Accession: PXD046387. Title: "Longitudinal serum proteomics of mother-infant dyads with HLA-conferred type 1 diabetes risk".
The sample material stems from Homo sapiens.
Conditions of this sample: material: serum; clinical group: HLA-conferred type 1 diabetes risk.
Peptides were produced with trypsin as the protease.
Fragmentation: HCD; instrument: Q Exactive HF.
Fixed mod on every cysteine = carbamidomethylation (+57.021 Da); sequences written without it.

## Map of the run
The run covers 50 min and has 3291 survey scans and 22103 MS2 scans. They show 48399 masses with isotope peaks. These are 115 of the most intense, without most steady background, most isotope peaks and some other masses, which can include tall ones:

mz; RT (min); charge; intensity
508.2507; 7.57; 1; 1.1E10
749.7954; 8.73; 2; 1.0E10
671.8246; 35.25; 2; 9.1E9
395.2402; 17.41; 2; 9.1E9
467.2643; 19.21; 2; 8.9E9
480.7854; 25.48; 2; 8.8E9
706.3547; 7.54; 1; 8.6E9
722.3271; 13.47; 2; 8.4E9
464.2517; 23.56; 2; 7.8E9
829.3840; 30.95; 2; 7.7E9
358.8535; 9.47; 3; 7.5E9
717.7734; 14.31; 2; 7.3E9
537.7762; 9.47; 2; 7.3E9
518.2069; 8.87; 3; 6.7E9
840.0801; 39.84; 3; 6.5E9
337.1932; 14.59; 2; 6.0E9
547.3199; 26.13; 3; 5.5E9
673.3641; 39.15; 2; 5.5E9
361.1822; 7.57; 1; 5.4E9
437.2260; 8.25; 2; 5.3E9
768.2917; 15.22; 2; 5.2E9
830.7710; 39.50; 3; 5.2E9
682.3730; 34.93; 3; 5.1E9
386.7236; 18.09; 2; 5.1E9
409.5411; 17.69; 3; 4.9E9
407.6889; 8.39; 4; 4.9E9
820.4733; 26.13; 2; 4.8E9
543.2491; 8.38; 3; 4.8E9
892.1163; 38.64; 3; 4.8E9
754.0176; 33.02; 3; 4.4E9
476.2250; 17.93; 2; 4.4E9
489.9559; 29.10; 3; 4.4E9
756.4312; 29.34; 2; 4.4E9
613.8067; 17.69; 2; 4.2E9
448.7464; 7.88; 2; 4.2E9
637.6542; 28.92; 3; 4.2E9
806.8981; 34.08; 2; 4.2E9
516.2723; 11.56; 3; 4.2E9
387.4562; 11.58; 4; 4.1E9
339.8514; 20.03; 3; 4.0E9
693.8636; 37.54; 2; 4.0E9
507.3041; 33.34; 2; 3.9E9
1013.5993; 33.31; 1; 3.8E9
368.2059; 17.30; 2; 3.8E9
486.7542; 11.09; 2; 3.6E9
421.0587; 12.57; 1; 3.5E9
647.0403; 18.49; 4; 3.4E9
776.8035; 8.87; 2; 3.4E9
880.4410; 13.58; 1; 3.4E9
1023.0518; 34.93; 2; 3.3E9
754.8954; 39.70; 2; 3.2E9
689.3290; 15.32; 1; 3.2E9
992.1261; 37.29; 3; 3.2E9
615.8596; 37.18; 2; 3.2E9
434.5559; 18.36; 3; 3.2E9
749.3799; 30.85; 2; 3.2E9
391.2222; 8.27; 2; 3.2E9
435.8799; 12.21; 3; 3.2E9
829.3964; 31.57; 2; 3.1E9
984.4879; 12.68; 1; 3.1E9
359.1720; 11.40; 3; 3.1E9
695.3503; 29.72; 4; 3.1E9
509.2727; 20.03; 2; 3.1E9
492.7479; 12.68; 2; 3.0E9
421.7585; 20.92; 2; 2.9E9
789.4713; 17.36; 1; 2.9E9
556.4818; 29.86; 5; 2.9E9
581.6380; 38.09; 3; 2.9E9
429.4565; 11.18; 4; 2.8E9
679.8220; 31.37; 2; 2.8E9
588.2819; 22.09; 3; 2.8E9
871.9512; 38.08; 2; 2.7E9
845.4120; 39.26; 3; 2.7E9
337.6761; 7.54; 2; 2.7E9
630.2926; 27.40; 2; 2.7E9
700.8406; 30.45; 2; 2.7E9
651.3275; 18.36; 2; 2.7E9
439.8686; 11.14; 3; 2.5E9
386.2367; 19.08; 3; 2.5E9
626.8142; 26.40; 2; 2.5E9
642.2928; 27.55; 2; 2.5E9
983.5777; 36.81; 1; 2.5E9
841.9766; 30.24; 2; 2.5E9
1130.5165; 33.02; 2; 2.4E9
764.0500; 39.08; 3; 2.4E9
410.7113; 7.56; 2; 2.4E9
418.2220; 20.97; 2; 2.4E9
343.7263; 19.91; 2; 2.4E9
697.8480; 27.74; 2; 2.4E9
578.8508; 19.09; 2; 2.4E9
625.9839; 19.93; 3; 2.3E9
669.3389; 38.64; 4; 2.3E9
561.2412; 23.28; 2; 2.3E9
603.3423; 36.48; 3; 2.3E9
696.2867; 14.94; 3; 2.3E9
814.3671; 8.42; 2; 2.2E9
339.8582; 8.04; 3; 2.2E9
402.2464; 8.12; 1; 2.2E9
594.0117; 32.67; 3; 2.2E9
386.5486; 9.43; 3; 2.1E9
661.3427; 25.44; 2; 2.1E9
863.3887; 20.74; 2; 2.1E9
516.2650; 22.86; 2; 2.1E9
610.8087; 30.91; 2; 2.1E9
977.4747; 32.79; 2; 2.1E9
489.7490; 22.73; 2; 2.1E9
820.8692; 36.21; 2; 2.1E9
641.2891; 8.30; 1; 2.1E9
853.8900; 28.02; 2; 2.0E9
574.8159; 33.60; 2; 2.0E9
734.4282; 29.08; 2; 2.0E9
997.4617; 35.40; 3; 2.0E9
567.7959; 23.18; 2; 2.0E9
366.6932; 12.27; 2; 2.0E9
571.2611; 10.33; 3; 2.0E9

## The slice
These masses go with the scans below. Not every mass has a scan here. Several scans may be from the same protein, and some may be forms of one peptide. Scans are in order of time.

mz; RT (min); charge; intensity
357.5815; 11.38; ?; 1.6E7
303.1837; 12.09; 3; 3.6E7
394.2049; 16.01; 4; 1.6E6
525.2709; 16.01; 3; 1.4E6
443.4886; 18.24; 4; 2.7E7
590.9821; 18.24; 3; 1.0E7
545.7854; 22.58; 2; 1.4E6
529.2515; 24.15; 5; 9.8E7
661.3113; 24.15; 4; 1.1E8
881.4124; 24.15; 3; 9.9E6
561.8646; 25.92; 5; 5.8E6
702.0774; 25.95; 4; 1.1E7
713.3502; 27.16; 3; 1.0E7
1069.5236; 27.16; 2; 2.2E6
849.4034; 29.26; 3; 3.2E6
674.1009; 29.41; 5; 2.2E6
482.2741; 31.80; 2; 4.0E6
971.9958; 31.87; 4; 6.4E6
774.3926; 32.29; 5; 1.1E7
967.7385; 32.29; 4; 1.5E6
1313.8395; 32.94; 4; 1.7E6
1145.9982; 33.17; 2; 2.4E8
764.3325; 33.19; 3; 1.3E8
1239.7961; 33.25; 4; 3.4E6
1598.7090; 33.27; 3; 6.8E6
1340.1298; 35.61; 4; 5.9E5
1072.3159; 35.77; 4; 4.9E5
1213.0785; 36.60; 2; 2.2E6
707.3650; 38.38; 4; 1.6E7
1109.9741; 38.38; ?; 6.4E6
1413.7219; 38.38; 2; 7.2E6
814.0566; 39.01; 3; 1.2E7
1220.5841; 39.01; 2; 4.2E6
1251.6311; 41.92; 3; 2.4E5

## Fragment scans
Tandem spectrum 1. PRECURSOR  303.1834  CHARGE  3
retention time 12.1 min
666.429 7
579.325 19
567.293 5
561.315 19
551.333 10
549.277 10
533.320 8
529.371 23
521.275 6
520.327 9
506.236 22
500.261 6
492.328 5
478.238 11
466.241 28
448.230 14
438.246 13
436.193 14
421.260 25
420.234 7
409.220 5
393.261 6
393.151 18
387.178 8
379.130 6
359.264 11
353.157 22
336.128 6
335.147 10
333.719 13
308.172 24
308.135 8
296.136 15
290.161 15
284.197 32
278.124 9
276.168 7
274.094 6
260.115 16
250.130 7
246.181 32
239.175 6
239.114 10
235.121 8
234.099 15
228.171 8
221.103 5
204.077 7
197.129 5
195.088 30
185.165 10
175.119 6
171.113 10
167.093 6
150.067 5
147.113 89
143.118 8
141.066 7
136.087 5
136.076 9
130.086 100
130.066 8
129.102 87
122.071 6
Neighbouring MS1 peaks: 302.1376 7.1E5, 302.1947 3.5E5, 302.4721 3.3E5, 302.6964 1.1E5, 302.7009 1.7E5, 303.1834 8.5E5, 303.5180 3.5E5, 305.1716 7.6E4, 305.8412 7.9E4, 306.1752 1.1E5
Fragment annotation: 129.10 -> y1-H2O, 130.09 -> y1-NH3, 141.07 -> b2, 147.11 -> y1, 228.17 -> y2-H2O, 246.18 -> y2, 278.12 -> internal GTH-H2O, 284.20 -> internal GLL, 296.14 -> internal GTH, 308.17 -> internal HGL, 333.72 -> y6++, 353.16 -> internal GTHG, 359.26 -> y3, 409.22 -> internal THGL, 436.19 -> b5, 529.37 -> y5, 549.28 -> b6, 666.43 -> y6
Peptide: T(-18.01)GTHGLLVK
Probability: 55%
Also possible: TGT(-18.01)HGLLVK, probability 35%
From: Alpha-2-macroglobulin (A2M, P01023)

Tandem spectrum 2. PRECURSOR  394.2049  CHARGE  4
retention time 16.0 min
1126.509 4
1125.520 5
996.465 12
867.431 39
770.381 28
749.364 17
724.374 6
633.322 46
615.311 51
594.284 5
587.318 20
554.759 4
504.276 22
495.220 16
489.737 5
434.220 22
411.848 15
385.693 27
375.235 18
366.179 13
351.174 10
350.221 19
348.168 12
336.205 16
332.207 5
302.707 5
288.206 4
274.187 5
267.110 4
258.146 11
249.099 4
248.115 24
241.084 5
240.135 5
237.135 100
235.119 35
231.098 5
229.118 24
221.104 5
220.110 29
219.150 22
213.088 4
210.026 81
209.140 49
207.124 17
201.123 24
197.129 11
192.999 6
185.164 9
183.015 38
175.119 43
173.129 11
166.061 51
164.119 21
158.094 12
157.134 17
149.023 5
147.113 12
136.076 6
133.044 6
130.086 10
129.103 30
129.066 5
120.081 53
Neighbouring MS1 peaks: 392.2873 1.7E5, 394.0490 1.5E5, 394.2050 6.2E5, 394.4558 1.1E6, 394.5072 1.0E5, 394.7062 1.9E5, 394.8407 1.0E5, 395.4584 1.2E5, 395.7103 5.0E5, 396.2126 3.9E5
Fragment annotation: 158.09 -> y1-NH3, 175.12 -> y1, 185.16 -> a2, 274.19 -> y2, 332.21 -> b3-H2O, 336.21 -> internal VHV, 348.17 -> internal HVE-H2O, 350.22 -> b3, 366.18 -> internal HVE, 375.24 -> y3, 385.69 -> y6++, 434.22 -> y7++, 489.74 -> y8-H2O++, 495.22 -> internal HVEE, 504.28 -> y4, 615.31 -> y5-H2O, 633.32 -> y5, 770.38 -> y6, 867.43 -> y7, 996.47 -> y8, 1125.52 -> y9
Peptide: LVHVEEPHT(+27.99)ETVR
Probability: 90%
From: Alpha-2-macroglobulin (A2M, P01023)

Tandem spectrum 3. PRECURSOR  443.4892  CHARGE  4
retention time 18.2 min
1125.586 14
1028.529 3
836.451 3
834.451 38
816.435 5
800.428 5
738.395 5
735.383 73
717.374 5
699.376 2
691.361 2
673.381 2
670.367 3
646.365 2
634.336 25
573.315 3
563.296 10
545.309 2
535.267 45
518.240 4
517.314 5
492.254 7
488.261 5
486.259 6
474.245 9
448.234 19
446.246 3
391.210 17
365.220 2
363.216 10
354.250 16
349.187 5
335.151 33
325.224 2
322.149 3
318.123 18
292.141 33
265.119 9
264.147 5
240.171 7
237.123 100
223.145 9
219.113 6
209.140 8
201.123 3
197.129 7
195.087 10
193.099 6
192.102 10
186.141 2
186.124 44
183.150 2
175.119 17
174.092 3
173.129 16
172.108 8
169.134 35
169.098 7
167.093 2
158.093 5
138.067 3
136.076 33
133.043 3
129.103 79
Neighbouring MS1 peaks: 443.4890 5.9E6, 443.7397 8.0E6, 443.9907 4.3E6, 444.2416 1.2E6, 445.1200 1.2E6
Fragment annotation: 133.04 -> imm(C(cam)), 136.08 -> imm(Y), 158.09 -> y1-NH3, 167.09 -> internal GH-CO, 169.13 -> internal PV-CO, 173.13 -> internal VT-CO, 175.12 -> y1, 186.12 -> internal GK, 195.09 -> internal GH, 197.13 -> internal PV, 201.12 -> internal VT, 237.12 -> a2, 265.12 -> b2, 292.14 -> internal PGH, 318.12 -> y2-NH3, 325.22 -> internal KPV, 335.15 -> y2, 349.19 -> internal YGK, 391.21 -> internal VPGH, 448.23 -> y3, 486.26 -> y8++, 488.26 -> internal PVPGH, 492.25 -> internal PGHVT, 518.24 -> y4-NH3, 535.27 -> y4, 563.30 -> y10++, 634.34 -> y5, 717.37 -> y6-H2O, 735.38 -> y6, 800.43 -> b8, 816.44 -> y7-H2O, 834.45 -> y7, 1028.53 -> y9, 1125.59 -> y10
Peptide: TYGKPVPGHVTVSICR
Probability: 99%
From: Alpha-2-macroglobulin (A2M, P01023)

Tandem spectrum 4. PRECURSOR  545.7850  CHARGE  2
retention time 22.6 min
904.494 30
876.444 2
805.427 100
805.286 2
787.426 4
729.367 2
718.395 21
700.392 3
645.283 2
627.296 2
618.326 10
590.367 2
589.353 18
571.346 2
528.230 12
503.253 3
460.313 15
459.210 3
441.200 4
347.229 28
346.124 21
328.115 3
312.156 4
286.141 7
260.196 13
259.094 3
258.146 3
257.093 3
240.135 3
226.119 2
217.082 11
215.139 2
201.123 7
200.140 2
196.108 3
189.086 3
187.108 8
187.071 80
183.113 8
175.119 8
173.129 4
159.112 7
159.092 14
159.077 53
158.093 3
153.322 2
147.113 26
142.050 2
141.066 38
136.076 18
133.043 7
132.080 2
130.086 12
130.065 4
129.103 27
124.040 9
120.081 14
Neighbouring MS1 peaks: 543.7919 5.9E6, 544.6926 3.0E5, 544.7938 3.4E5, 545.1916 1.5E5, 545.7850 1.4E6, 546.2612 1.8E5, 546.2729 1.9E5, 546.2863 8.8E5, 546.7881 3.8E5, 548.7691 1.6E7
Fragment annotation: 129.10 -> y1-H2O, 130.09 -> y1-NH3, 147.11 -> y1, 159.08 -> a2, 159.11 -> internal VS-CO, 173.13 -> internal LS-CO, 183.11 -> internal LS-H2O, 187.07 -> b2, 187.11 -> internal VS, 189.09 -> internal SE-CO, 201.12 -> internal LS, 217.08 -> internal SE, 258.15 -> a3, 259.09 -> internal EE, 260.20 -> y2, 286.14 -> b3, 328.12 -> internal SEE-H2O, 346.12 -> internal SEE, 347.23 -> y3, 459.21 -> internal SEEL, 460.31 -> y4, 571.35 -> y5-H2O, 589.35 -> y5, 700.39 -> y6-H2O, 718.40 -> y6, 787.43 -> y7-H2O, 805.43 -> y7, 904.49 -> y8
Peptide: GEVSEELSLK
Probability: 99%
From: Alpha-2-macroglobulin (A2M, P01023)

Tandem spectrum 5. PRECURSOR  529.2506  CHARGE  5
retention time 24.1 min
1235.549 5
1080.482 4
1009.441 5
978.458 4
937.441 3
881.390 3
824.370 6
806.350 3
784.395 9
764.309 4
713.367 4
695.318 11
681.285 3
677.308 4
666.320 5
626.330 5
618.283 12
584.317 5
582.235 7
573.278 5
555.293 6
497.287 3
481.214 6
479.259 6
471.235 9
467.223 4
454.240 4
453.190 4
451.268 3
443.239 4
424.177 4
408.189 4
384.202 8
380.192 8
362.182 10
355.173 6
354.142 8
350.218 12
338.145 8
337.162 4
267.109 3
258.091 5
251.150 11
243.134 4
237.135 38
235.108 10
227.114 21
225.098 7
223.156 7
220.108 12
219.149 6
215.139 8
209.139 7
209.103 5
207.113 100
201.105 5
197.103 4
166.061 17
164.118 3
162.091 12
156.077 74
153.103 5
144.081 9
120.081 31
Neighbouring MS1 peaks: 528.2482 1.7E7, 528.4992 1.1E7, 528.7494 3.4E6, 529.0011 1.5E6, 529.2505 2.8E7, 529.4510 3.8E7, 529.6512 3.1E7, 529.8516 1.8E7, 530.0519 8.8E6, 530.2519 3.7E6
Fragment annotation: 120.08 -> imm(F), 156.08 -> y1, 197.10 -> internal SH-CO, 207.11 -> a2, 209.10 -> y2-H2O, 209.14 -> internal VH-CO, 215.14 -> internal LE-CO, 223.16 -> internal HL-CO, 225.10 -> internal SH, 227.11 -> y2, 235.11 -> b2, 237.14 -> internal VH, 243.13 -> internal LE, 251.15 -> internal HL, 258.09 -> internal PC, 267.11 -> internal HE, 337.16 -> y3-H2O, 338.15 -> y3-NH3, 350.22 -> internal VHL, 354.14 -> internal SHE, 355.17 -> y3, 362.18 -> internal HLE-H2O, 380.19 -> internal HLE, 384.20 -> internal FVH, 443.24 -> a4, 453.19 -> internal PMSH, 454.24 -> y4, 467.22 -> internal SHEL, 471.24 -> b4, 479.26 -> internal VHLE, 497.29 -> internal FVHL, 555.29 -> y5, 582.24 -> internal PMSHE, 584.32 -> b5, 618.28 -> y11++, 666.32 -> y6-NH3, 695.32 -> internal PMSHEL, 713.37 -> b6, 784.40 -> y7, 1235.55 -> y11
Peptide: SFVHLEPMSHELPCGHTQTVQAH
Probability: 99%
From: Alpha-2-macroglobulin (A2M, P01023)

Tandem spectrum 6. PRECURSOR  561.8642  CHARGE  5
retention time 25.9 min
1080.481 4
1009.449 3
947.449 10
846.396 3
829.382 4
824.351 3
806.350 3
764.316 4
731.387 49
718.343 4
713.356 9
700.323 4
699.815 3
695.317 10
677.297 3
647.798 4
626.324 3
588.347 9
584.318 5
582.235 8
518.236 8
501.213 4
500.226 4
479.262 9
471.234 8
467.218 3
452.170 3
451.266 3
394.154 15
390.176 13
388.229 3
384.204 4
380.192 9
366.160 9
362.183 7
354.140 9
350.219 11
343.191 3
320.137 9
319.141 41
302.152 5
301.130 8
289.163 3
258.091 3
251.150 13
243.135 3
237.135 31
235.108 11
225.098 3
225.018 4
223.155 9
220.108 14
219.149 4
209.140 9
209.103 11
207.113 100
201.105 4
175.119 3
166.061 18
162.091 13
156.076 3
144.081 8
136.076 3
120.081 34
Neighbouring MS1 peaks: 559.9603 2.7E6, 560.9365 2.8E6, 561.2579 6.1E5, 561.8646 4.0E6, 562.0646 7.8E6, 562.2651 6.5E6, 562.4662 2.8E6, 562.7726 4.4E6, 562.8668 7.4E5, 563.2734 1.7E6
Against scan 5, this peptide measures about 163.07 Da heavier. Shared peaks include that scan's b2, b4, b5 and b6. Moved by the same mass: that scan's y1 to 319.14 (y2 here), y2 to 390.18 (y3 here), y3 to 518.24 (y4 here), y5 to 718.34 (y6 here), y7 to 947.45 (y8 here).
Fragment annotation: 120.08 -> imm(F), 136.08 -> imm(Y), 207.11 -> a2, 209.10 -> internal AH, 209.14 -> internal VH-CO, 223.16 -> internal HL-CO, 225.10 -> internal SH, 235.11 -> b2, 237.14 -> internal VH, 243.14 -> internal LE, 251.15 -> internal HL, 258.09 -> internal PC, 301.13 -> y2-H2O, 319.14 -> y2, 350.22 -> internal VHL, 354.14 -> internal SHE, 362.18 -> internal HLE-H2O, 380.19 -> internal HLE, 384.20 -> internal FVH, 390.18 -> y3, 452.17 -> internal PCGH, 471.23 -> b4, 479.26 -> internal VHLE, 500.23 -> y4-H2O, 501.21 -> y4-NH3, 518.24 -> y4, 582.24 -> internal PMSHE, 584.32 -> b5, 647.80 -> b11++, 695.32 -> internal PMSHEL, 699.82 -> y12++, 700.32 -> y12++ isotope, 713.36 -> b6, 718.34 -> y6, 829.38 -> y7-NH3, 947.45 -> y8
Peptide: SFVHLEPMSHELPCGHTQTVQAHY
Probability: 99%
From: Alpha-2-macroglobulin (A2M, P01023)

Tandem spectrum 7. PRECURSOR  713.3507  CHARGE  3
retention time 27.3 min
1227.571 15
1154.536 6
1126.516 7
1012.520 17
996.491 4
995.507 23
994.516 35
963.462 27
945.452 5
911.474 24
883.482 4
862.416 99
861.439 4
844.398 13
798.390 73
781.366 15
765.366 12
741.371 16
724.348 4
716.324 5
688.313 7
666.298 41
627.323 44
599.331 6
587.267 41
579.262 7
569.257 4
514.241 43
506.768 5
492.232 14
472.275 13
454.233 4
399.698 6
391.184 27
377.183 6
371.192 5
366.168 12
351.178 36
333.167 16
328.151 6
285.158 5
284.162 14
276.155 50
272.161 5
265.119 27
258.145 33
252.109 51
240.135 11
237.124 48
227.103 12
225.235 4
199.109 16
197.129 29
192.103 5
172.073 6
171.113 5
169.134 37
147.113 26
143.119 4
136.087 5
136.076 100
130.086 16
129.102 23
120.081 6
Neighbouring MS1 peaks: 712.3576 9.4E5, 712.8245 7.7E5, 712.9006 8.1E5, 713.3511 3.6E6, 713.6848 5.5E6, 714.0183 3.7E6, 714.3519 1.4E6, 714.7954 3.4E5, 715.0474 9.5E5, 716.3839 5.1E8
Fragment annotation: 129.10 -> y1-H2O, 130.09 -> y1-NH3, 136.08 -> imm(Y), 143.12 -> internal GI-CO, 147.11 -> y1, 169.13 -> internal PV-CO, 171.11 -> internal GI, 172.07 -> internal NG, 197.13 -> internal PV, 199.11 -> internal TP, 237.12 -> internal TY-CO, 252.11 -> b2, 258.15 -> y2-H2O, 265.12 -> internal TY, 272.16 -> internal GIT, 276.16 -> y2, 284.16 -> internal PVS, 285.16 -> internal ING, 333.17 -> b3-H2O, 351.18 -> b3, 366.17 -> internal TYT, 371.19 -> b6++, 377.18 -> internal NVY, 391.18 -> y3, 399.70 -> b7++, 492.23 -> y4, 506.77 -> b9++, 514.24 -> b4, 579.26 -> y5, 587.27 -> internal PVSSTN(+0.98), 599.33 -> a5, 627.32 -> b5, 666.30 -> y6, 724.35 -> b6-NH3, 741.37 -> b6, 765.37 -> y7, 781.37 -> b7-NH3, 798.39 -> b7, 844.40 -> y8-H2O, 862.42 -> y8, 883.48 -> a8, 911.47 -> b8, 945.45 -> y9-H2O, 963.46 -> y9, 994.52 -> b9-H2O, 995.51 -> b9-NH3, 1012.52 -> b9, 1126.52 -> y10, 1227.57 -> y11
Peptide: HNVYINGITYTPVSSTN(+0.98)EK
Probability: 99%
From: Alpha-2-macroglobulin (A2M, P01023)

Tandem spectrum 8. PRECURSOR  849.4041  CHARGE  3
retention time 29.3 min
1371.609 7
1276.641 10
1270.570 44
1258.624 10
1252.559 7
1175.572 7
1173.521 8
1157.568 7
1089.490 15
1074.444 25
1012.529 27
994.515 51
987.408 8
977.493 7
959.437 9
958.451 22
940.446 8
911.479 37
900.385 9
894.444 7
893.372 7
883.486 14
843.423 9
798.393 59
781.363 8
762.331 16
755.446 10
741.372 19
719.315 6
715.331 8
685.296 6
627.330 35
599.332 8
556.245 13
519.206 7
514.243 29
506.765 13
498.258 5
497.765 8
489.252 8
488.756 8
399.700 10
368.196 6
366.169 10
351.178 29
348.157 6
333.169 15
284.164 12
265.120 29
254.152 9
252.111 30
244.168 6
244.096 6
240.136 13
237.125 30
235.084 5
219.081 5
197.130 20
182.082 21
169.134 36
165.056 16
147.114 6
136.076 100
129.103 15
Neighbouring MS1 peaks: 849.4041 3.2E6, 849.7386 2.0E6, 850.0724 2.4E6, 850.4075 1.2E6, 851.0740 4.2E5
Against scan 7, this peptide measures about 408.16 Da heavier. Shared peaks include scan 7's b4, b5, b6, b7, b7++, b8, b9 and b9++. Shifted by that mass: that scan's y4 to 900.39 (y7 here), y5 to 987.41 (y8 here), y6 to 1074.44 (y9 here), y7 to 1173.52 (y10 here), y8 to 1270.57 (y11 here).
Fragment annotation: 136.08 -> imm(Y), 169.13 -> internal PV-CO, 182.08 -> y1, 197.13 -> internal PV, 235.08 -> b2-NH3, 237.13 -> internal TY-CO, 244.10 -> internal NE, 252.11 -> b2, 265.12 -> internal TY, 284.16 -> internal PVS, 333.17 -> b3-H2O, 348.16 -> internal TYT-H2O, 351.18 -> b3, 366.17 -> internal TYT, 399.70 -> b7++, 497.77 -> b9-H2O++, 498.26 -> b9-NH3++, 506.77 -> b9++, 514.24 -> b4, 556.25 -> y4, 599.33 -> a5, 627.33 -> b5, 685.30 -> y5, 741.37 -> b6, 781.36 -> b7-NH3, 798.39 -> b7, 883.49 -> a8, 894.44 -> b8-NH3, 900.39 -> y7, 911.48 -> b8, 987.41 -> y8, 994.52 -> b9-H2O, 1012.53 -> b9, 1074.44 -> y9, 1157.57 -> b10-H2O, 1173.52 -> y10, 1175.57 -> b10, 1252.56 -> y11-H2O, 1258.62 -> b11-H2O, 1270.57 -> y11, 1276.64 -> b11, 1371.61 -> y12
Peptide: HNVYINGITYTPVSSTNEKDMY
Probability: 99%
From: Alpha-2-macroglobulin (A2M, P01023)

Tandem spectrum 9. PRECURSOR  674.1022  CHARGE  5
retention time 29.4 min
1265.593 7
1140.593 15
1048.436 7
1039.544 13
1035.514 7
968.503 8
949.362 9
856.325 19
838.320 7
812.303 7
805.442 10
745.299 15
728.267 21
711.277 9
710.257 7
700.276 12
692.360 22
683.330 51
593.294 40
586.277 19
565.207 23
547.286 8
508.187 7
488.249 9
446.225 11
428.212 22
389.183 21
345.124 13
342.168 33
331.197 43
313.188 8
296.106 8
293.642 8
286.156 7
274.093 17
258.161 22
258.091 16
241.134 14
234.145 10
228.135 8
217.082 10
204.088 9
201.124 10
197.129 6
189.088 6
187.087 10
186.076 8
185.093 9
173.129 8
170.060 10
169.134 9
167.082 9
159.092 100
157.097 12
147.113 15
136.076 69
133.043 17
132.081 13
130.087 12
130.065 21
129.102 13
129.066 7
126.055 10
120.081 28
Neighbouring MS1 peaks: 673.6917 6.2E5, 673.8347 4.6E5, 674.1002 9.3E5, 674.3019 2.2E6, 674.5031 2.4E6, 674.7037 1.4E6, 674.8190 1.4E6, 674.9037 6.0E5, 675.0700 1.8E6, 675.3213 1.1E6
Fragment annotation: 120.08 -> imm(F), 129.10 -> y1-H2O, 130.09 -> y1-NH3, 133.04 -> imm(C(cam)), 136.08 -> imm(Y), 147.11 -> y1, 157.10 -> a2, 159.09 -> imm(W), 167.08 -> b2-H2O, 185.09 -> b2, 189.09 -> internal SE-CO, 217.08 -> internal SE, 234.15 -> y2, 258.09 -> internal PC, 258.16 -> internal WV-CO, 286.16 -> internal WV, 313.19 -> y3-H2O, 331.20 -> y3, 345.12 -> b3, 428.21 -> y4-H2O, 446.23 -> y4, 508.19 -> b4, 565.21 -> b5, 593.29 -> y5, 692.36 -> y6, 700.28 -> a6, 710.26 -> b6-H2O, 728.27 -> b6, 805.44 -> y7, 838.32 -> b7-H2O, 856.33 -> b7, 968.50 -> y8, 1039.54 -> y9, 1140.59 -> y10
Peptide: SPCYGYQWVSEEHEEAHHTAYLVFS(+27.99)PSK
Probability: 90%
From: Alpha-2-macroglobulin (A2M, P01023)

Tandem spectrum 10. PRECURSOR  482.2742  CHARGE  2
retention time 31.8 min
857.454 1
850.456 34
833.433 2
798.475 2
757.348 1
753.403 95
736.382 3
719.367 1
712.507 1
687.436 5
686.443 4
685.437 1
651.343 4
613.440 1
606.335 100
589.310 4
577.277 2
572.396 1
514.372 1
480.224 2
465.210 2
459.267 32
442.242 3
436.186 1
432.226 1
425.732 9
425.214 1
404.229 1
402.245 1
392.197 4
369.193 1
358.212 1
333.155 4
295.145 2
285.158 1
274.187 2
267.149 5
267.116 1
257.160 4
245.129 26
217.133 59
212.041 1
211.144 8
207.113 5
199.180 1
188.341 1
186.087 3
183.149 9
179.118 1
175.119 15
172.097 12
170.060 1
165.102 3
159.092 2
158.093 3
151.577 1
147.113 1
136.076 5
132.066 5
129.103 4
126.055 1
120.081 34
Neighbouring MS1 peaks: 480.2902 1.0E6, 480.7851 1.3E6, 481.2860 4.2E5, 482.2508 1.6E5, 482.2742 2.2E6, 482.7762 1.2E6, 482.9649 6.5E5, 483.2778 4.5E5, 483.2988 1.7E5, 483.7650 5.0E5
Fragment annotation: 120.08 -> imm(F), 158.09 -> y1-NH3, 175.12 -> y1, 183.15 -> a2, 186.09 -> internal GQ, 211.14 -> b2, 217.13 -> internal PF-CO, 245.13 -> internal PF, 257.16 -> y2-NH3, 267.15 -> internal FF-CO, 274.19 -> y2, 285.16 -> internal GQV, 295.15 -> internal FF, 333.16 -> internal FGQ, 358.21 -> b3, 392.20 -> internal PFF, 402.25 -> y3, 425.73 -> y7++, 432.23 -> internal FGQV, 442.24 -> y4-NH3, 459.27 -> y4, 480.22 -> internal FFGQ, 577.28 -> internal PFFGQ, 589.31 -> y5-NH3, 606.34 -> y5, 736.38 -> y6-NH3, 753.40 -> y6, 833.43 -> y7-NH3, 850.46 -> y7
Peptide: IPFFGQVR
Probability: 99%
From: Alpha-2-macroglobulin (A2M, P01023)

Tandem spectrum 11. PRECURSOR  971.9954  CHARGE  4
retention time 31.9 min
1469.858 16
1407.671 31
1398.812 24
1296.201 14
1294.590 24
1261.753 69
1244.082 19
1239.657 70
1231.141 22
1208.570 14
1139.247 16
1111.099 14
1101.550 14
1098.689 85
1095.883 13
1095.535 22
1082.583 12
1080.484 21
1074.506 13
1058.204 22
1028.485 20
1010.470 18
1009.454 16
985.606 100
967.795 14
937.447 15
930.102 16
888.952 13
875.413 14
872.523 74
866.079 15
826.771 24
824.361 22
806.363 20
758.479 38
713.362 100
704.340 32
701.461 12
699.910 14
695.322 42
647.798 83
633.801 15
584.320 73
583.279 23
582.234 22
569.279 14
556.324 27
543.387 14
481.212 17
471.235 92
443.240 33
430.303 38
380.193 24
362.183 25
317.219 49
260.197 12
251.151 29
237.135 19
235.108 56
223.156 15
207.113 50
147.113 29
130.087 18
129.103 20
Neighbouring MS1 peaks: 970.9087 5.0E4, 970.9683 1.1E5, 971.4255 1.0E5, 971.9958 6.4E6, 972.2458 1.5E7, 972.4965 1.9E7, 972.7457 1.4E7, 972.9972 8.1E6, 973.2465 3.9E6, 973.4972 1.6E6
Relative to scan 6, the neutral mass is about 1079.67 Da heavier. The peaks in common include that scan's b2, b4, b5, b6 and b11++. Shifted by that mass, divided by the ion's charge: scan 6's y2 to 1398.81 (y13 here), y3 to 1469.86 (y14 here), y12++ to 1239.66 (y23++ here).
Fragment annotation: 129.10 -> y1-H2O, 130.09 -> y1-NH3, 147.11 -> y1, 207.11 -> a2, 223.16 -> internal HL-CO, 235.11 -> b2, 237.14 -> internal VH, 251.15 -> internal HL, 260.20 -> y2, 317.22 -> y3, 362.18 -> internal HLE-H2O, 380.19 -> internal HLE, 430.30 -> y4, 443.24 -> a4, 471.24 -> b4, 543.39 -> y5, 556.32 -> a5, 582.23 -> internal PMSHE, 583.28 -> b10++, 584.32 -> b5, 647.80 -> b11++, 695.32 -> internal PMSHEL, 699.91 -> y13++, 701.46 -> y7, 704.34 -> b12++, 713.36 -> b6, 758.48 -> y8, 826.77 -> y23+++, 872.52 -> y9, 875.41 -> b23+++, 985.61 -> y10, 1010.47 -> b9-H2O, 1028.49 -> b9, 1058.20 -> y29+++, 1098.69 -> y11, 1208.57 -> b21++, 1231.14 -> y23-NH3++, 1239.66 -> y23++, 1244.08 -> b22++, 1261.75 -> y12, 1294.59 -> b11, 1296.20 -> y24++, 1398.81 -> y13, 1407.67 -> b12, 1469.86 -> y14
Peptide: SFVHLEPMSHELPCGHTQTVQAHYILNGGTLLGLK
Probability: 99%
From: Alpha-2-macroglobulin (A2M, P01023)

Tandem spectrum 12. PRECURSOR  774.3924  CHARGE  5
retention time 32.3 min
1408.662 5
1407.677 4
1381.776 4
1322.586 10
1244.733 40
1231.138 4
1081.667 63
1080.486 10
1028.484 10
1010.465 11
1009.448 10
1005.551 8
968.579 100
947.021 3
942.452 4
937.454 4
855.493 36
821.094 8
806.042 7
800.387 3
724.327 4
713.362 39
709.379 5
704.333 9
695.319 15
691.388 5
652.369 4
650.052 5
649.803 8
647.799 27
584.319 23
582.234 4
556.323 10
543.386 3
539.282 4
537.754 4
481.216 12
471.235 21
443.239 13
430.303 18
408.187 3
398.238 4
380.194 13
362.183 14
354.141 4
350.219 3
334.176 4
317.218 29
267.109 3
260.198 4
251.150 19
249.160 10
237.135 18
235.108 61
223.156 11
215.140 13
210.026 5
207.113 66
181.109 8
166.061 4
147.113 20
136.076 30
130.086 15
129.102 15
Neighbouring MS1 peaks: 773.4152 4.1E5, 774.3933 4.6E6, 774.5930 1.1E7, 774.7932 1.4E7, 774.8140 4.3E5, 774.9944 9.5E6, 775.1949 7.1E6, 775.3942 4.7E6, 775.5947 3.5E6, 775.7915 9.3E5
Compared with scan 11, the neutral mass is about 17.03 Da lighter. Shared peaks include scan 11's b11++, b12, b12++, y1, y2, y3, y4 and y5. Shifted by that mass: scan 11's y9 to 855.49, y10 to 968.58, y11 to 1081.67, y12 to 1244.73, y13 to 1381.78.
Fragment annotation: 129.10 -> y1-H2O, 130.09 -> y1-NH3, 136.08 -> imm(Y), 147.11 -> y1, 207.11 -> a2, 215.14 -> internal TL, 223.16 -> internal HL-CO, 235.11 -> b2, 237.14 -> internal VH, 251.15 -> internal HL, 260.20 -> y2, 267.11 -> internal HE, 317.22 -> y3, 334.18 -> b3, 350.22 -> internal VHL, 354.14 -> internal SHE, 362.18 -> internal HLE-H2O, 380.19 -> internal HLE, 430.30 -> y4, 443.24 -> a4, 471.24 -> b4, 543.39 -> y5, 556.32 -> a5, 582.23 -> internal PMSHE, 584.32 -> b5, 647.80 -> b11++, 691.39 -> y13++, 695.32 -> internal PMSHEL, 704.33 -> b12++, 713.36 -> b6, 806.04 -> b21+++, 821.09 -> y23+++, 855.49 -> y9, 968.58 -> y10, 1005.55 -> y19++, 1010.47 -> b9-H2O, 1028.48 -> b9, 1081.67 -> y11, 1231.14 -> y23++, 1244.73 -> y12, 1381.78 -> y13, 1407.68 -> b12
Peptide: SFVHLEPMSHELPCGHTQTVQAHYILN(-17.03)GGTLLGLK
Probability: 70%
From: Alpha-2-macroglobulin (A2M, P01023), if the peptide is right

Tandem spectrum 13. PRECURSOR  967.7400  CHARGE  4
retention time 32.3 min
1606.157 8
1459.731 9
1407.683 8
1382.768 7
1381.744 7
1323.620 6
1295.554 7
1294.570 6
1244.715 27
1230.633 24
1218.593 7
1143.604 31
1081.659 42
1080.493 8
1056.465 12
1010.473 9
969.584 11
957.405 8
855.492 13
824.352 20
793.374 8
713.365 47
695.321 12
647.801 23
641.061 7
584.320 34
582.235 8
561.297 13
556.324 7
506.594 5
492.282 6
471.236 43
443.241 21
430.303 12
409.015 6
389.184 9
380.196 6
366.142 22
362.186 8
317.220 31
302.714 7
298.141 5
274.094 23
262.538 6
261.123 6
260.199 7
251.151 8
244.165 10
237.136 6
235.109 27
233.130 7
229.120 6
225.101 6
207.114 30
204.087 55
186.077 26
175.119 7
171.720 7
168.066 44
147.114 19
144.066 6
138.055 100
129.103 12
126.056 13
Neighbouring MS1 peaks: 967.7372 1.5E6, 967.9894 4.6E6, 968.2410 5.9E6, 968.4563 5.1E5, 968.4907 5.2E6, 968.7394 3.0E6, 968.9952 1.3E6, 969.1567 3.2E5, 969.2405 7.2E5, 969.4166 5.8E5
Fragment annotation: 129.10 -> y1-H2O, 147.11 -> y1, 207.11 -> a2, 235.11 -> b2, 260.20 -> y2, 317.22 -> y3, 362.19 -> internal HLE-H2O, 380.20 -> internal HLE, 389.18 -> b10+++, 430.30 -> y4, 443.24 -> a4, 471.24 -> b4, 556.32 -> a5, 582.24 -> internal PMSHE, 584.32 -> b5, 647.80 -> b11++, 695.32 -> b12-H2O++, 713.37 -> b6, 855.49 -> y9, 1010.47 -> b9-H2O, 1081.66 -> y11, 1244.72 -> y12, 1294.57 -> b11, 1407.68 -> b12
Peptide: SFVHLEPMSHELPCGHTQTVQAHYILN(-17.03)GGTLLGLK
Probability: 35%
From: Alpha-2-macroglobulin (A2M, P01023), if the peptide is right

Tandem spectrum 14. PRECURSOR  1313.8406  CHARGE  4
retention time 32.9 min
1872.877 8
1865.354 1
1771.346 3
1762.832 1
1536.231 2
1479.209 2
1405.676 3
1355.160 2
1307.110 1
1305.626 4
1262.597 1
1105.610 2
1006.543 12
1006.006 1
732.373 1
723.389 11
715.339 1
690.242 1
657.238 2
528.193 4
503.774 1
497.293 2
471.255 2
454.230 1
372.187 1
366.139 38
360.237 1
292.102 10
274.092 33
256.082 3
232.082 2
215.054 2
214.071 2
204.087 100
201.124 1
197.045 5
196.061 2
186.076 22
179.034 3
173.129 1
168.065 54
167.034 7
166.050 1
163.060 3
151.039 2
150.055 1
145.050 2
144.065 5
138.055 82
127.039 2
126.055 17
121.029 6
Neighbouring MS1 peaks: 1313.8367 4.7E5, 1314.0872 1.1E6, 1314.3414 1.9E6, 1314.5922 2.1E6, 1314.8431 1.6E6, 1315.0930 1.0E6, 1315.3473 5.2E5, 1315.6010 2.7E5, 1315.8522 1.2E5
Fragment annotation: none
Peptide: no peptide assigned

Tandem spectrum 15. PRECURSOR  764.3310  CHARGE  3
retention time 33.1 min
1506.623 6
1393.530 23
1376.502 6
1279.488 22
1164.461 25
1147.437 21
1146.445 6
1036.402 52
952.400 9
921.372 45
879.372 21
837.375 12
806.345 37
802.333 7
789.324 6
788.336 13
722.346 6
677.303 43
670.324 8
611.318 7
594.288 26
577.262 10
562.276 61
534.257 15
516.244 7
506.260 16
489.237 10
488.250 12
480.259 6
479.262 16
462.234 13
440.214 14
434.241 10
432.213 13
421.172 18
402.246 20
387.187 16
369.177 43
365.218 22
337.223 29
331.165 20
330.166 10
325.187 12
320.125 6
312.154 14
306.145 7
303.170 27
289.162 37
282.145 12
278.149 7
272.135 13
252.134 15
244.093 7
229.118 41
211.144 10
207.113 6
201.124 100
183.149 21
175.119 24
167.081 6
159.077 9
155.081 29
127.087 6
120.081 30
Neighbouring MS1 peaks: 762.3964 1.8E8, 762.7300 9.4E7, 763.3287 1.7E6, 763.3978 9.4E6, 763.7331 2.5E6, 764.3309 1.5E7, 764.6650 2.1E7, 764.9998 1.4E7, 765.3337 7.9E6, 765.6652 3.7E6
Fragment annotation: 120.08 -> imm(F), 127.09 -> internal PG-CO, 155.08 -> internal PG, 159.08 -> internal TG, 175.12 -> y1, 183.15 -> internal PL-CO, 201.12 -> a2, 211.14 -> internal PL, 229.12 -> b2, 244.09 -> internal DQ, 252.13 -> internal PGP, 272.14 -> y2-NH3, 289.16 -> y2, 306.15 -> internal TGF, 312.15 -> b3-H2O, 325.19 -> internal PLN, 330.17 -> b3, 365.22 -> internal PGPL, 369.18 -> b4-H2O, 387.19 -> b4, 402.25 -> y3, 440.21 -> internal PLND, 479.26 -> internal PGPLN, 506.26 -> a5, 516.24 -> b5-H2O, 534.26 -> b5, 562.28 -> y4, 594.29 -> internal PGPLND, 670.32 -> b7-H2O, 677.30 -> y5, 788.34 -> y6-H2O, 789.32 -> y6-NH3, 802.33 -> y13++, 806.35 -> y6, 879.37 -> y15++, 921.37 -> y7, 1036.40 -> y8, 1146.45 -> y9-H2O, 1147.44 -> y9-NH3, 1164.46 -> y9, 1279.49 -> y10, 1376.50 -> y11-NH3, 1393.53 -> y11, 1506.62 -> y12
Peptide: DLTGFPGPLNDQDN(+0.98)EDCINR
Probability: 99%
From: Alpha-2-macroglobulin (A2M, P01023)

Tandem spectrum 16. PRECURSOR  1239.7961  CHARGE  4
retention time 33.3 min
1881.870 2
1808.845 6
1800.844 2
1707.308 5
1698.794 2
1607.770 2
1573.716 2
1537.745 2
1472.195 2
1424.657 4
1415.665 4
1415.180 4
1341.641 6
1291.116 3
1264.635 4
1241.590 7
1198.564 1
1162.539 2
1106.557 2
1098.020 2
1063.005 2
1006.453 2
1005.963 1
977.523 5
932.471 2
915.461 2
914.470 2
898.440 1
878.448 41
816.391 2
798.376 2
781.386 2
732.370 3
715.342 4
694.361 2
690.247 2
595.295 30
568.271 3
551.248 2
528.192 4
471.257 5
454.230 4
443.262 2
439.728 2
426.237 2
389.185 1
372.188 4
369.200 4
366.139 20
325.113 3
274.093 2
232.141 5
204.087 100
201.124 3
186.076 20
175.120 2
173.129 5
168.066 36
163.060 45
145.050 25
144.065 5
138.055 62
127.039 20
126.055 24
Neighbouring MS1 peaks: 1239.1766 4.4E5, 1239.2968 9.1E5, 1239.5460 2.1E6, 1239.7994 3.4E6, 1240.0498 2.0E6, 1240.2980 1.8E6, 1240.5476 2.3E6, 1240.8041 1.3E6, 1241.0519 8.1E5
Fragment annotation: 138.06 -> HexNAc fragment oxonium, 144.07 -> HexNAc fragment oxonium, 168.07 -> HexNAc-2H2O oxonium, 173.13 -> a2, 175.12 -> y1, 186.08 -> HexNAc-H2O oxonium, 201.12 -> b2, 204.09 -> HexNAc oxonium, 232.14 -> y2, 366.14 -> HexHexNAc oxonium, 369.20 -> y3, 372.19 -> b4, 439.73 -> y8++, 443.26 -> a5, 454.23 -> b5-NH3, 471.26 -> b5, 528.19 -> Hex2HexNAc oxonium, 568.27 -> b6-NH3, 595.30 -> y5, 694.36 -> y6, 715.34 -> b7-NH3, 732.37 -> b7, 816.39 -> b8-NH3, 878.45 -> y8, 914.47 -> b9-H2O, 915.46 -> b9-NH3, 977.52 -> y9, 1005.96 -> y18++, 1098.02 -> y20++, 1106.56 -> y10, 1162.54 -> y21++, 1241.59 -> y23++, 1264.64 -> y12, 1291.12 -> y24++, 1341.64 -> y25++, 1415.18 -> y26++, 1424.66 -> y13, 1472.20 -> y27++, 1537.75 -> y14, 1707.31 -> Y0++, 1808.85 -> Y1++, 1881.87 -> y17
Peptide: SLGNVNFTVSAEALESQELCGTEVPSVPEHGR with an N-glycan of about 1541 Da, composition not settled, taking the precursor as the M+2 isotope peak
Probability: 90%
From: Alpha-2-macroglobulin (A2M, P01023)

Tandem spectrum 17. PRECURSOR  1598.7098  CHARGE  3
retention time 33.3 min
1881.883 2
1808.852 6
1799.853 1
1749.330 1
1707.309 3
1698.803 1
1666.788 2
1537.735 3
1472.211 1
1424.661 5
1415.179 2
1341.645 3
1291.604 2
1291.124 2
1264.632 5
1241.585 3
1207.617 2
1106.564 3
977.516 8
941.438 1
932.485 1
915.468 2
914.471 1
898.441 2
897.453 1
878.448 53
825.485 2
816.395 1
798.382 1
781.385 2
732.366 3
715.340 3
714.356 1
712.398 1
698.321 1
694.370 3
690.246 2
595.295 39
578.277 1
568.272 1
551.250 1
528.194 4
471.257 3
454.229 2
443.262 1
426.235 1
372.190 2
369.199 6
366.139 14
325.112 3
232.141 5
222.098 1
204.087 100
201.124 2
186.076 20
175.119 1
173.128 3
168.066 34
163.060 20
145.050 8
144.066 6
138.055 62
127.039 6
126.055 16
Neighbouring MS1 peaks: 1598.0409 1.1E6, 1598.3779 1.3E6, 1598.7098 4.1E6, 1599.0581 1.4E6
Fragment annotation: 138.06 -> HexNAc fragment oxonium, 144.07 -> HexNAc fragment oxonium, 168.07 -> HexNAc-2H2O oxonium, 173.13 -> a2, 175.12 -> y1, 186.08 -> HexNAc-H2O oxonium, 201.12 -> b2, 204.09 -> HexNAc oxonium, 232.14 -> y2, 366.14 -> HexHexNAc oxonium, 369.20 -> y3, 372.19 -> b4, 443.26 -> a5, 454.23 -> b5-NH3, 471.26 -> b5, 528.19 -> Hex2HexNAc oxonium, 568.27 -> b6-NH3, 578.28 -> y5-NH3, 595.30 -> y5, 694.37 -> y6, 714.36 -> b7-H2O, 715.34 -> b7-NH3, 732.37 -> b7, 781.39 -> y7, 816.40 -> b8-NH3, 878.45 -> y8, 914.47 -> b9-H2O, 915.47 -> b9-NH3, 932.49 -> b9, 941.44 -> y17++, 977.52 -> y9, 1106.56 -> y10, 1207.62 -> y11, 1241.59 -> y23++, 1264.63 -> y12, 1291.12 -> y24++, 1341.65 -> y25++, 1415.18 -> y26++, 1424.66 -> y13, 1472.21 -> y27++, 1537.74 -> y14, 1666.79 -> y15, 1707.31 -> Y0++, 1808.85 -> Y1++, 1881.88 -> y17
Peptide: SLGNVNFTVSAEALESQELCGTEVPSVPEHGR, glycosylated (about 1378 Da of glycan, composition uncertain), taking the precursor as the M+2 isotope peak
Probability: 90%
From: Alpha-2-macroglobulin (A2M, P01023)

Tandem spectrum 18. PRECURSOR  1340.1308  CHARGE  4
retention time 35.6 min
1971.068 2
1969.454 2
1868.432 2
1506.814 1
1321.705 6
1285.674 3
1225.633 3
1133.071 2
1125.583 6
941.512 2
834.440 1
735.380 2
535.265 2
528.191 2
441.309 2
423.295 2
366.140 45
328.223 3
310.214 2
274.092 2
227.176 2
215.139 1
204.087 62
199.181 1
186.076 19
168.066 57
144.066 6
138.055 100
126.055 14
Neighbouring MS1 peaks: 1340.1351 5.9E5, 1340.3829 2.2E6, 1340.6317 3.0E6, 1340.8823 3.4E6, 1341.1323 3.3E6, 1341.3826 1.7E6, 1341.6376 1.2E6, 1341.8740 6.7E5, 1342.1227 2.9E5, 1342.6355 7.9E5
Fragment annotation: none
Peptide: no confident match

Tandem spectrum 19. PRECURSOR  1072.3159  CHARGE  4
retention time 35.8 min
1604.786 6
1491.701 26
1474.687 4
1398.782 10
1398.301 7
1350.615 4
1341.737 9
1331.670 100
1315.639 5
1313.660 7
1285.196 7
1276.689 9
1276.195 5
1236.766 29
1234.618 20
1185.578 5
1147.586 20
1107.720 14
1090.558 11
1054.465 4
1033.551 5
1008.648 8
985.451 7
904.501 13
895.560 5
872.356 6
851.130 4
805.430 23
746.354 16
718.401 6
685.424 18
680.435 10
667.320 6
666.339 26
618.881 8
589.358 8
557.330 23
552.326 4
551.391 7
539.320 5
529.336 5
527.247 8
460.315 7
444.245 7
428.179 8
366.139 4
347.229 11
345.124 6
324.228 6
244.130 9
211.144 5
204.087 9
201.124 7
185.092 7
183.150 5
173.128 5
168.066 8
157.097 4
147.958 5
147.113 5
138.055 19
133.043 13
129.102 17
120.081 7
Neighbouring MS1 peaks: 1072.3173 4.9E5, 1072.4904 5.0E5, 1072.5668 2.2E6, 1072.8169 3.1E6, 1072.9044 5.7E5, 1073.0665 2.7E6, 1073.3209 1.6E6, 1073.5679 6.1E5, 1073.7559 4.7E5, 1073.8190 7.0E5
Compared with scan 4, the neutral mass is about 3195.68 Da heavier. Recurring here: scan 4's y1, y3, y4, y5, y6, y7 and y8.
Fragment annotation: 120.08 -> imm(F), 129.10 -> y1-H2O, 133.04 -> imm(C(cam)), 147.11 -> y1, 157.10 -> internal PS-CO, 173.13 -> internal TV-CO, 183.15 -> internal PL-CO, 185.09 -> internal PS, 201.12 -> internal TV, 211.14 -> internal PL, 244.13 -> b2, 324.23 -> internal PLL, 345.12 -> internal CPS, 347.23 -> y3, 428.18 -> internal PSGGE, 444.25 -> b4, 460.32 -> y4, 527.25 -> internal PSGGEV, 529.34 -> a5, 539.32 -> b5-H2O, 557.33 -> b5, 589.36 -> y5, 618.88 -> b11++, 666.34 -> y13++, 685.42 -> b6, 718.40 -> y6, 746.35 -> y14++, 805.43 -> y7, 895.56 -> b8, 904.50 -> y8, 1008.65 -> b9, 1033.55 -> y9, 1090.56 -> y10, 1107.72 -> b10, 1147.59 -> y11, 1234.62 -> y12, 1236.77 -> b11, 1276.20 -> b23-H2O++, 1276.69 -> b23-NH3++, 1285.20 -> b23++, 1313.66 -> y13-H2O, 1331.67 -> y13, 1341.74 -> b24++, 1474.69 -> y14-NH3, 1491.70 -> y14, 1604.79 -> y15
Peptide: KDTVIKPLLVEPEGLEKETTFNSLLCPSGGEVSEELSLK
Probability: 99%
From: Alpha-2-macroglobulin (A2M, P01023)

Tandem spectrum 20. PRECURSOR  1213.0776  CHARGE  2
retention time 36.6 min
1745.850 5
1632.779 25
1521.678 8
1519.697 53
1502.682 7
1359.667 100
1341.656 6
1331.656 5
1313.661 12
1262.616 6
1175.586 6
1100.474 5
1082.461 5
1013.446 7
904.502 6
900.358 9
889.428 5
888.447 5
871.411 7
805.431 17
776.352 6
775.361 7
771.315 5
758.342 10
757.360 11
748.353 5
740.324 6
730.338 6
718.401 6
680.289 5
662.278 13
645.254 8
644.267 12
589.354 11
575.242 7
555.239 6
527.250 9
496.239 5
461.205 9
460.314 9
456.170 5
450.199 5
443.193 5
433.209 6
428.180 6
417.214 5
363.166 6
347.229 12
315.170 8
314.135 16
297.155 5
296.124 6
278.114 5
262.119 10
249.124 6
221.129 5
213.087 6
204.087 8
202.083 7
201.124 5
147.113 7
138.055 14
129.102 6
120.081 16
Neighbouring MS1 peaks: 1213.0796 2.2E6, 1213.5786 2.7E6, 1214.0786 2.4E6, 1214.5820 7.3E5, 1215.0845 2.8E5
Fragment annotation: 120.08 -> imm(F), 129.10 -> y1-H2O, 147.11 -> y1, 201.12 -> internal SL, 202.08 -> internal NS, 213.09 -> b2-H2O, 221.13 -> internal TF-CO, 249.12 -> internal TF, 262.12 -> internal FN, 314.14 -> b3-H2O, 347.23 -> y3, 363.17 -> internal TFN, 450.20 -> internal TFNS, 456.17 -> internal PS(+27.99)GGE, 460.31 -> y4, 461.21 -> b4-H2O, 555.24 -> internal PS(+27.99)GGEV, 575.24 -> b5-H2O, 589.35 -> y5, 662.28 -> b6-H2O, 680.29 -> b6, 718.40 -> y6, 775.36 -> b7-H2O, 776.35 -> b7-NH3, 805.43 -> y7, 888.45 -> b8-H2O, 889.43 -> b8-NH3, 904.50 -> y8, 1262.62 -> y12, 1341.66 -> y13-H2O, 1359.67 -> y13, 1502.68 -> y14-NH3, 1519.70 -> y14, 1632.78 -> y15, 1745.85 -> y16
Peptide: ETTFNSLLCPS(+27.99)GGEVSEELSLK
Probability: 50%
From: Alpha-2-macroglobulin (A2M, P01023), if the peptide is right

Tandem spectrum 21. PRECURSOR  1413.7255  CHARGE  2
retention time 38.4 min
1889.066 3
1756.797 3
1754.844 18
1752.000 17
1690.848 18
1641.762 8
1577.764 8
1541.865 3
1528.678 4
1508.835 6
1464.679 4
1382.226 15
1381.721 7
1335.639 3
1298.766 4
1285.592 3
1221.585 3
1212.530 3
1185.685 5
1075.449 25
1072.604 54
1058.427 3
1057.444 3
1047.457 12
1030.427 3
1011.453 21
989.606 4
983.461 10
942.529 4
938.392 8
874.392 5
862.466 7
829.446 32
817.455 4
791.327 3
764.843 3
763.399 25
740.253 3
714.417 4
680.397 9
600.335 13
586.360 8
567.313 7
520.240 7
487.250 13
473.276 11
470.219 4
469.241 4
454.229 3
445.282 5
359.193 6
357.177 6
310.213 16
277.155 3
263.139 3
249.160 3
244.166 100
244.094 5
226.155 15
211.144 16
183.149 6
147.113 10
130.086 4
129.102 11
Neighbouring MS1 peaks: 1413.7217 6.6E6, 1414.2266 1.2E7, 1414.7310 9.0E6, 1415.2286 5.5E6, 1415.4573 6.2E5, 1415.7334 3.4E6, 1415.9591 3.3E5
Fragment annotation: 129.10 -> y1-H2O, 130.09 -> y1-NH3, 147.11 -> y1, 183.15 -> internal PL-CO, 211.14 -> internal PL, 226.16 -> y2-H2O, 244.09 -> internal EN, 244.17 -> y2, 249.16 -> internal YI-CO, 263.14 -> internal VY, 277.16 -> internal YI, 310.21 -> internal PLV, 357.18 -> internal LNE, 359.19 -> y3, 454.23 -> internal PLNE, 469.24 -> y4-H2O, 470.22 -> y4-NH3, 473.28 -> internal PLVY, 487.25 -> y4, 520.24 -> internal YIQD, 567.31 -> internal PLNEL, 586.36 -> internal PLVYI, 600.34 -> y5, 680.40 -> internal PLNELI, 714.42 -> y12++, 763.40 -> y6, 764.84 -> b13++, 791.33 -> b7, 862.47 -> y7, 874.39 -> b8-CH4SO, 938.39 -> b8, 1011.45 -> b9-CH4SO, 1047.46 -> a9, 1057.44 -> b9-H2O, 1058.43 -> b9-NH3, 1072.60 -> y9, 1075.45 -> b9, 1185.69 -> y10, 1221.59 -> b11-CH4SO, 1285.59 -> b11, 1298.77 -> y11, 1335.64 -> b12-CH4SO, 1381.72 -> p-CH4SO++, 1382.23 -> p-CH4SO++ isotope, 1464.68 -> b13-CH4SO, 1528.68 -> b13, 1541.87 -> y13, 1577.76 -> b14-CH4SO, 1641.76 -> b14, 1690.85 -> b15-CH4SO, 1752.00 -> y15, 1754.84 -> b15, 1889.07 -> y16
Peptide: VVSM(+15.99)DENFHPLNELIPLVYIQDPK
Probability: 99%
From: Alpha-2-macroglobulin (A2M, P01023)

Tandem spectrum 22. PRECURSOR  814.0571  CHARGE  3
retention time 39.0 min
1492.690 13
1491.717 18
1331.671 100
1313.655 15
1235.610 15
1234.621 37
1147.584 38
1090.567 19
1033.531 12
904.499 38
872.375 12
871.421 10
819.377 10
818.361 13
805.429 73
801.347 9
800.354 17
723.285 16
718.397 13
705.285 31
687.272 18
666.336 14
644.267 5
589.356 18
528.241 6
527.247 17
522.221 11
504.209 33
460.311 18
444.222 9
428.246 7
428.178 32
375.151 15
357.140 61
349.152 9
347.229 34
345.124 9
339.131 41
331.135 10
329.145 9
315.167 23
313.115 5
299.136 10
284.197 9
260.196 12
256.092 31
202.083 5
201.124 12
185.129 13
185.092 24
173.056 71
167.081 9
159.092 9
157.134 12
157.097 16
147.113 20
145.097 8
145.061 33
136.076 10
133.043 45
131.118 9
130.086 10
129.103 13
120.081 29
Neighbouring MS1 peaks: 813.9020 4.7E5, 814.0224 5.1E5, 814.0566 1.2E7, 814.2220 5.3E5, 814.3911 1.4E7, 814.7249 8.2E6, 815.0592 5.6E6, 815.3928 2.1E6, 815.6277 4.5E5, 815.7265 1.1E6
Relative to scan 4, this peptide measures about 1349.59 Da heavier. The peaks in common include scan 4's y1, y2, y3, y4, y5, y6, y7 and y8.
Fragment annotation: 120.08 -> imm(F), 129.10 -> y1-H2O, 130.09 -> y1-NH3, 133.04 -> imm(C(cam)), 145.06 -> a1, 147.11 -> y1, 157.10 -> internal PS-CO, 167.08 -> internal PS-H2O, 173.06 -> b1, 185.09 -> internal PS, 201.12 -> internal SL, 202.08 -> internal NS, 256.09 -> b2-H2O, 260.20 -> y2, 299.14 -> internal PSGG, 315.17 -> internal NSL, 345.12 -> internal CPS, 347.23 -> y3, 349.15 -> internal FNS, 357.14 -> b3-H2O, 375.15 -> b3, 428.18 -> internal PSGGE, 460.31 -> y4, 504.21 -> b4-H2O, 522.22 -> b4, 527.25 -> internal PSGGEV, 589.36 -> y5, 666.34 -> y13++, 705.29 -> b6-H2O, 718.40 -> y6, 723.29 -> b6, 805.43 -> y7, 818.36 -> b7-H2O, 904.50 -> y8, 1033.53 -> y9, 1090.57 -> y10, 1147.58 -> y11, 1234.62 -> y12, 1313.66 -> y13-H2O, 1331.67 -> y13, 1491.72 -> y14
Peptide: (+43.01)-ETTFNSLLCPSGGEVSEELSLK
Probability: 90%
From: Alpha-2-macroglobulin (A2M, P01023)

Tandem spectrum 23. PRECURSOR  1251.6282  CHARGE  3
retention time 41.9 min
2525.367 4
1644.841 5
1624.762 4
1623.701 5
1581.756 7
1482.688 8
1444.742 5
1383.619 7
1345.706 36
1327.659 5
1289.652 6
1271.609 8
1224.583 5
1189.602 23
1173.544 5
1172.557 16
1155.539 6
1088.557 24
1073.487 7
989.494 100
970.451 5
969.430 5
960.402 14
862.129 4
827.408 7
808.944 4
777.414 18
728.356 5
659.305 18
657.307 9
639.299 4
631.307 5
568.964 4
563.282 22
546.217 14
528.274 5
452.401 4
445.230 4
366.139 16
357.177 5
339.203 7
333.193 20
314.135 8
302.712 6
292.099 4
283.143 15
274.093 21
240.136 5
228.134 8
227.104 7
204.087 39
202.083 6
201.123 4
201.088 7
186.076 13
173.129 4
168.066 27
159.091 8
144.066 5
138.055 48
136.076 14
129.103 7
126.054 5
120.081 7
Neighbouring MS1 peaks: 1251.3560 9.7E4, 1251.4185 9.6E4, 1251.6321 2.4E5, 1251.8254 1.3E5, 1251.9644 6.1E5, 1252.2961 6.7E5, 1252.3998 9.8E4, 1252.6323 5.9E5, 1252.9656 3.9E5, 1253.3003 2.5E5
Fragment annotation: 120.08 -> imm(F), 129.10 -> y1-H2O, 136.08 -> imm(Y), 159.09 -> imm(W), 173.13 -> internal VT-CO, 201.09 -> internal AE, 201.12 -> internal VT, 202.08 -> internal NS, 227.10 -> internal PE, 228.13 -> internal AGV, 283.14 -> a2, 314.14 -> internal PDT, 333.19 -> y2, 357.18 -> internal GVAE, 445.23 -> internal TITE, 546.22 -> internal PETW(+31.99), 563.28 -> y4, 657.31 -> internal PDTITE, 659.31 -> internal PETW(+31.99)I, 777.41 -> y6, 969.43 -> b7, 989.49 -> y8, 1088.56 -> y9, 1189.60 -> y10, 1345.71 -> y12, 1383.62 -> b10, 1444.74 -> y13, 1482.69 -> b11, 1581.76 -> b12, 1644.84 -> y15
Peptide: YFPETW(+31.99)IWDLVVVNSAGVAEVGVTVPDTITEWK
Probability: 35%
From: Alpha-2-macroglobulin (A2M, P01023), if the peptide is right

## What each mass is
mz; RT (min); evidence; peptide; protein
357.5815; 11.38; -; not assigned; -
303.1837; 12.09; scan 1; T(-18.01)GTHGLLVK (site uncertain); A2M
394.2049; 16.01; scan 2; LVHVEEPHT(+27.99)ETVR; A2M
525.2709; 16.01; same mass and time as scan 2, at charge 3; LVHVEEPHT(+27.99)ETVR; A2M
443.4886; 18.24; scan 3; TYGKPVPGHVTVSICR; A2M
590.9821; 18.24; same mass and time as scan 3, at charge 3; TYGKPVPGHVTVSICR; A2M
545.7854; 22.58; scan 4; GEVSEELSLK; A2M
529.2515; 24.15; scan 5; SFVHLEPMSHELPCGHTQTVQAH; A2M
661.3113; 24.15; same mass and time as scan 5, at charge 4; SFVHLEPMSHELPCGHTQTVQAH; A2M
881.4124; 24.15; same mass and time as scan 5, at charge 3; SFVHLEPMSHELPCGHTQTVQAH; A2M
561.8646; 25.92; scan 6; SFVHLEPMSHELPCGHTQTVQAHY; A2M
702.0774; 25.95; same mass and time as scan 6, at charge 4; SFVHLEPMSHELPCGHTQTVQAHY; A2M
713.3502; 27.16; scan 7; HNVYINGITYTPVSSTN(+0.98)EK; A2M
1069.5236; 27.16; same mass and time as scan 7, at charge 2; HNVYINGITYTPVSSTN(+0.98)EK; A2M
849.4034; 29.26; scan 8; HNVYINGITYTPVSSTNEKDMY; A2M
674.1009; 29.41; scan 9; SPCYGYQWVSEEHEEAHHTAYLVFS(+27.99)PSK; A2M
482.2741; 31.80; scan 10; IPFFGQVR; A2M
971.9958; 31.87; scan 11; SFVHLEPMSHELPCGHTQTVQAHYILNGGTLLGLK; A2M
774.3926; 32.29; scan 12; SFVHLEPMSHELPCGHTQTVQAHYILN(-17.03)GGTLLGLK (uncertain); A2M, if the peptide is right
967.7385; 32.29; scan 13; SFVHLEPMSHELPCGHTQTVQAHYILN(-17.03)GGTLLGLK (only a guess); A2M, if the peptide is right
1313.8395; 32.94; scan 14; not assigned; -
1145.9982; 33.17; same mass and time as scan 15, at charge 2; DLTGFPGPLNDQDN(+0.98)EDCINR; A2M
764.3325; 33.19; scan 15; DLTGFPGPLNDQDN(+0.98)EDCINR; A2M
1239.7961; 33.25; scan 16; SLGNVNFTVSAEALESQELCGTEVPSVPEHGR with an N-glycan of about 1541 Da, composition not settled, taking the precursor as the M+2 isotope peak; A2M
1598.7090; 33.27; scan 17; SLGNVNFTVSAEALESQELCGTEVPSVPEHGR carrying about 1378 Da of N-glycan of unsettled composition, taking the precursor as the M+2 isotope peak; A2M
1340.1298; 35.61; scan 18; not assigned; -
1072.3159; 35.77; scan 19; KDTVIKPLLVEPEGLEKETTFNSLLCPSGGEVSEELSLK; A2M
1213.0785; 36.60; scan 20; ETTFNSLLCPS(+27.99)GGEVSEELSLK (only a guess); A2M, if the peptide is right
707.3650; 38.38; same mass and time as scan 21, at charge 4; VVSM(+15.99)DENFHPLNELIPLVYIQDPK; A2M
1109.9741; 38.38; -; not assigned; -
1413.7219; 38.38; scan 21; VVSM(+15.99)DENFHPLNELIPLVYIQDPK; A2M
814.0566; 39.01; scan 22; (+43.01)-ETTFNSLLCPSGGEVSEELSLK; A2M
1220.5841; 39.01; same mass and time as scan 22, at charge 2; (+43.01)-ETTFNSLLCPSGGEVSEELSLK; A2M
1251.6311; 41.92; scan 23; YFPETW(+31.99)IWDLVVVNSAGVAEVGVTVPDTITEWK (only a guess); A2M, if the peptide is right

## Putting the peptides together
- Scans 1, 2, 3, 4, 5, 6, 7, 8, 9, 10, 11, 15, 16, 17, 19, 21 and 22: 16 peptides of Alpha-2-macroglobulin (A2M, P01023). These scans cover residues 148-171, 255-270, 363-370, 429-491, 508-516, 626-667, 720-732 and 864-934 of its 1474 residues. Scans 12, 13, 20 and 23 may belong here too.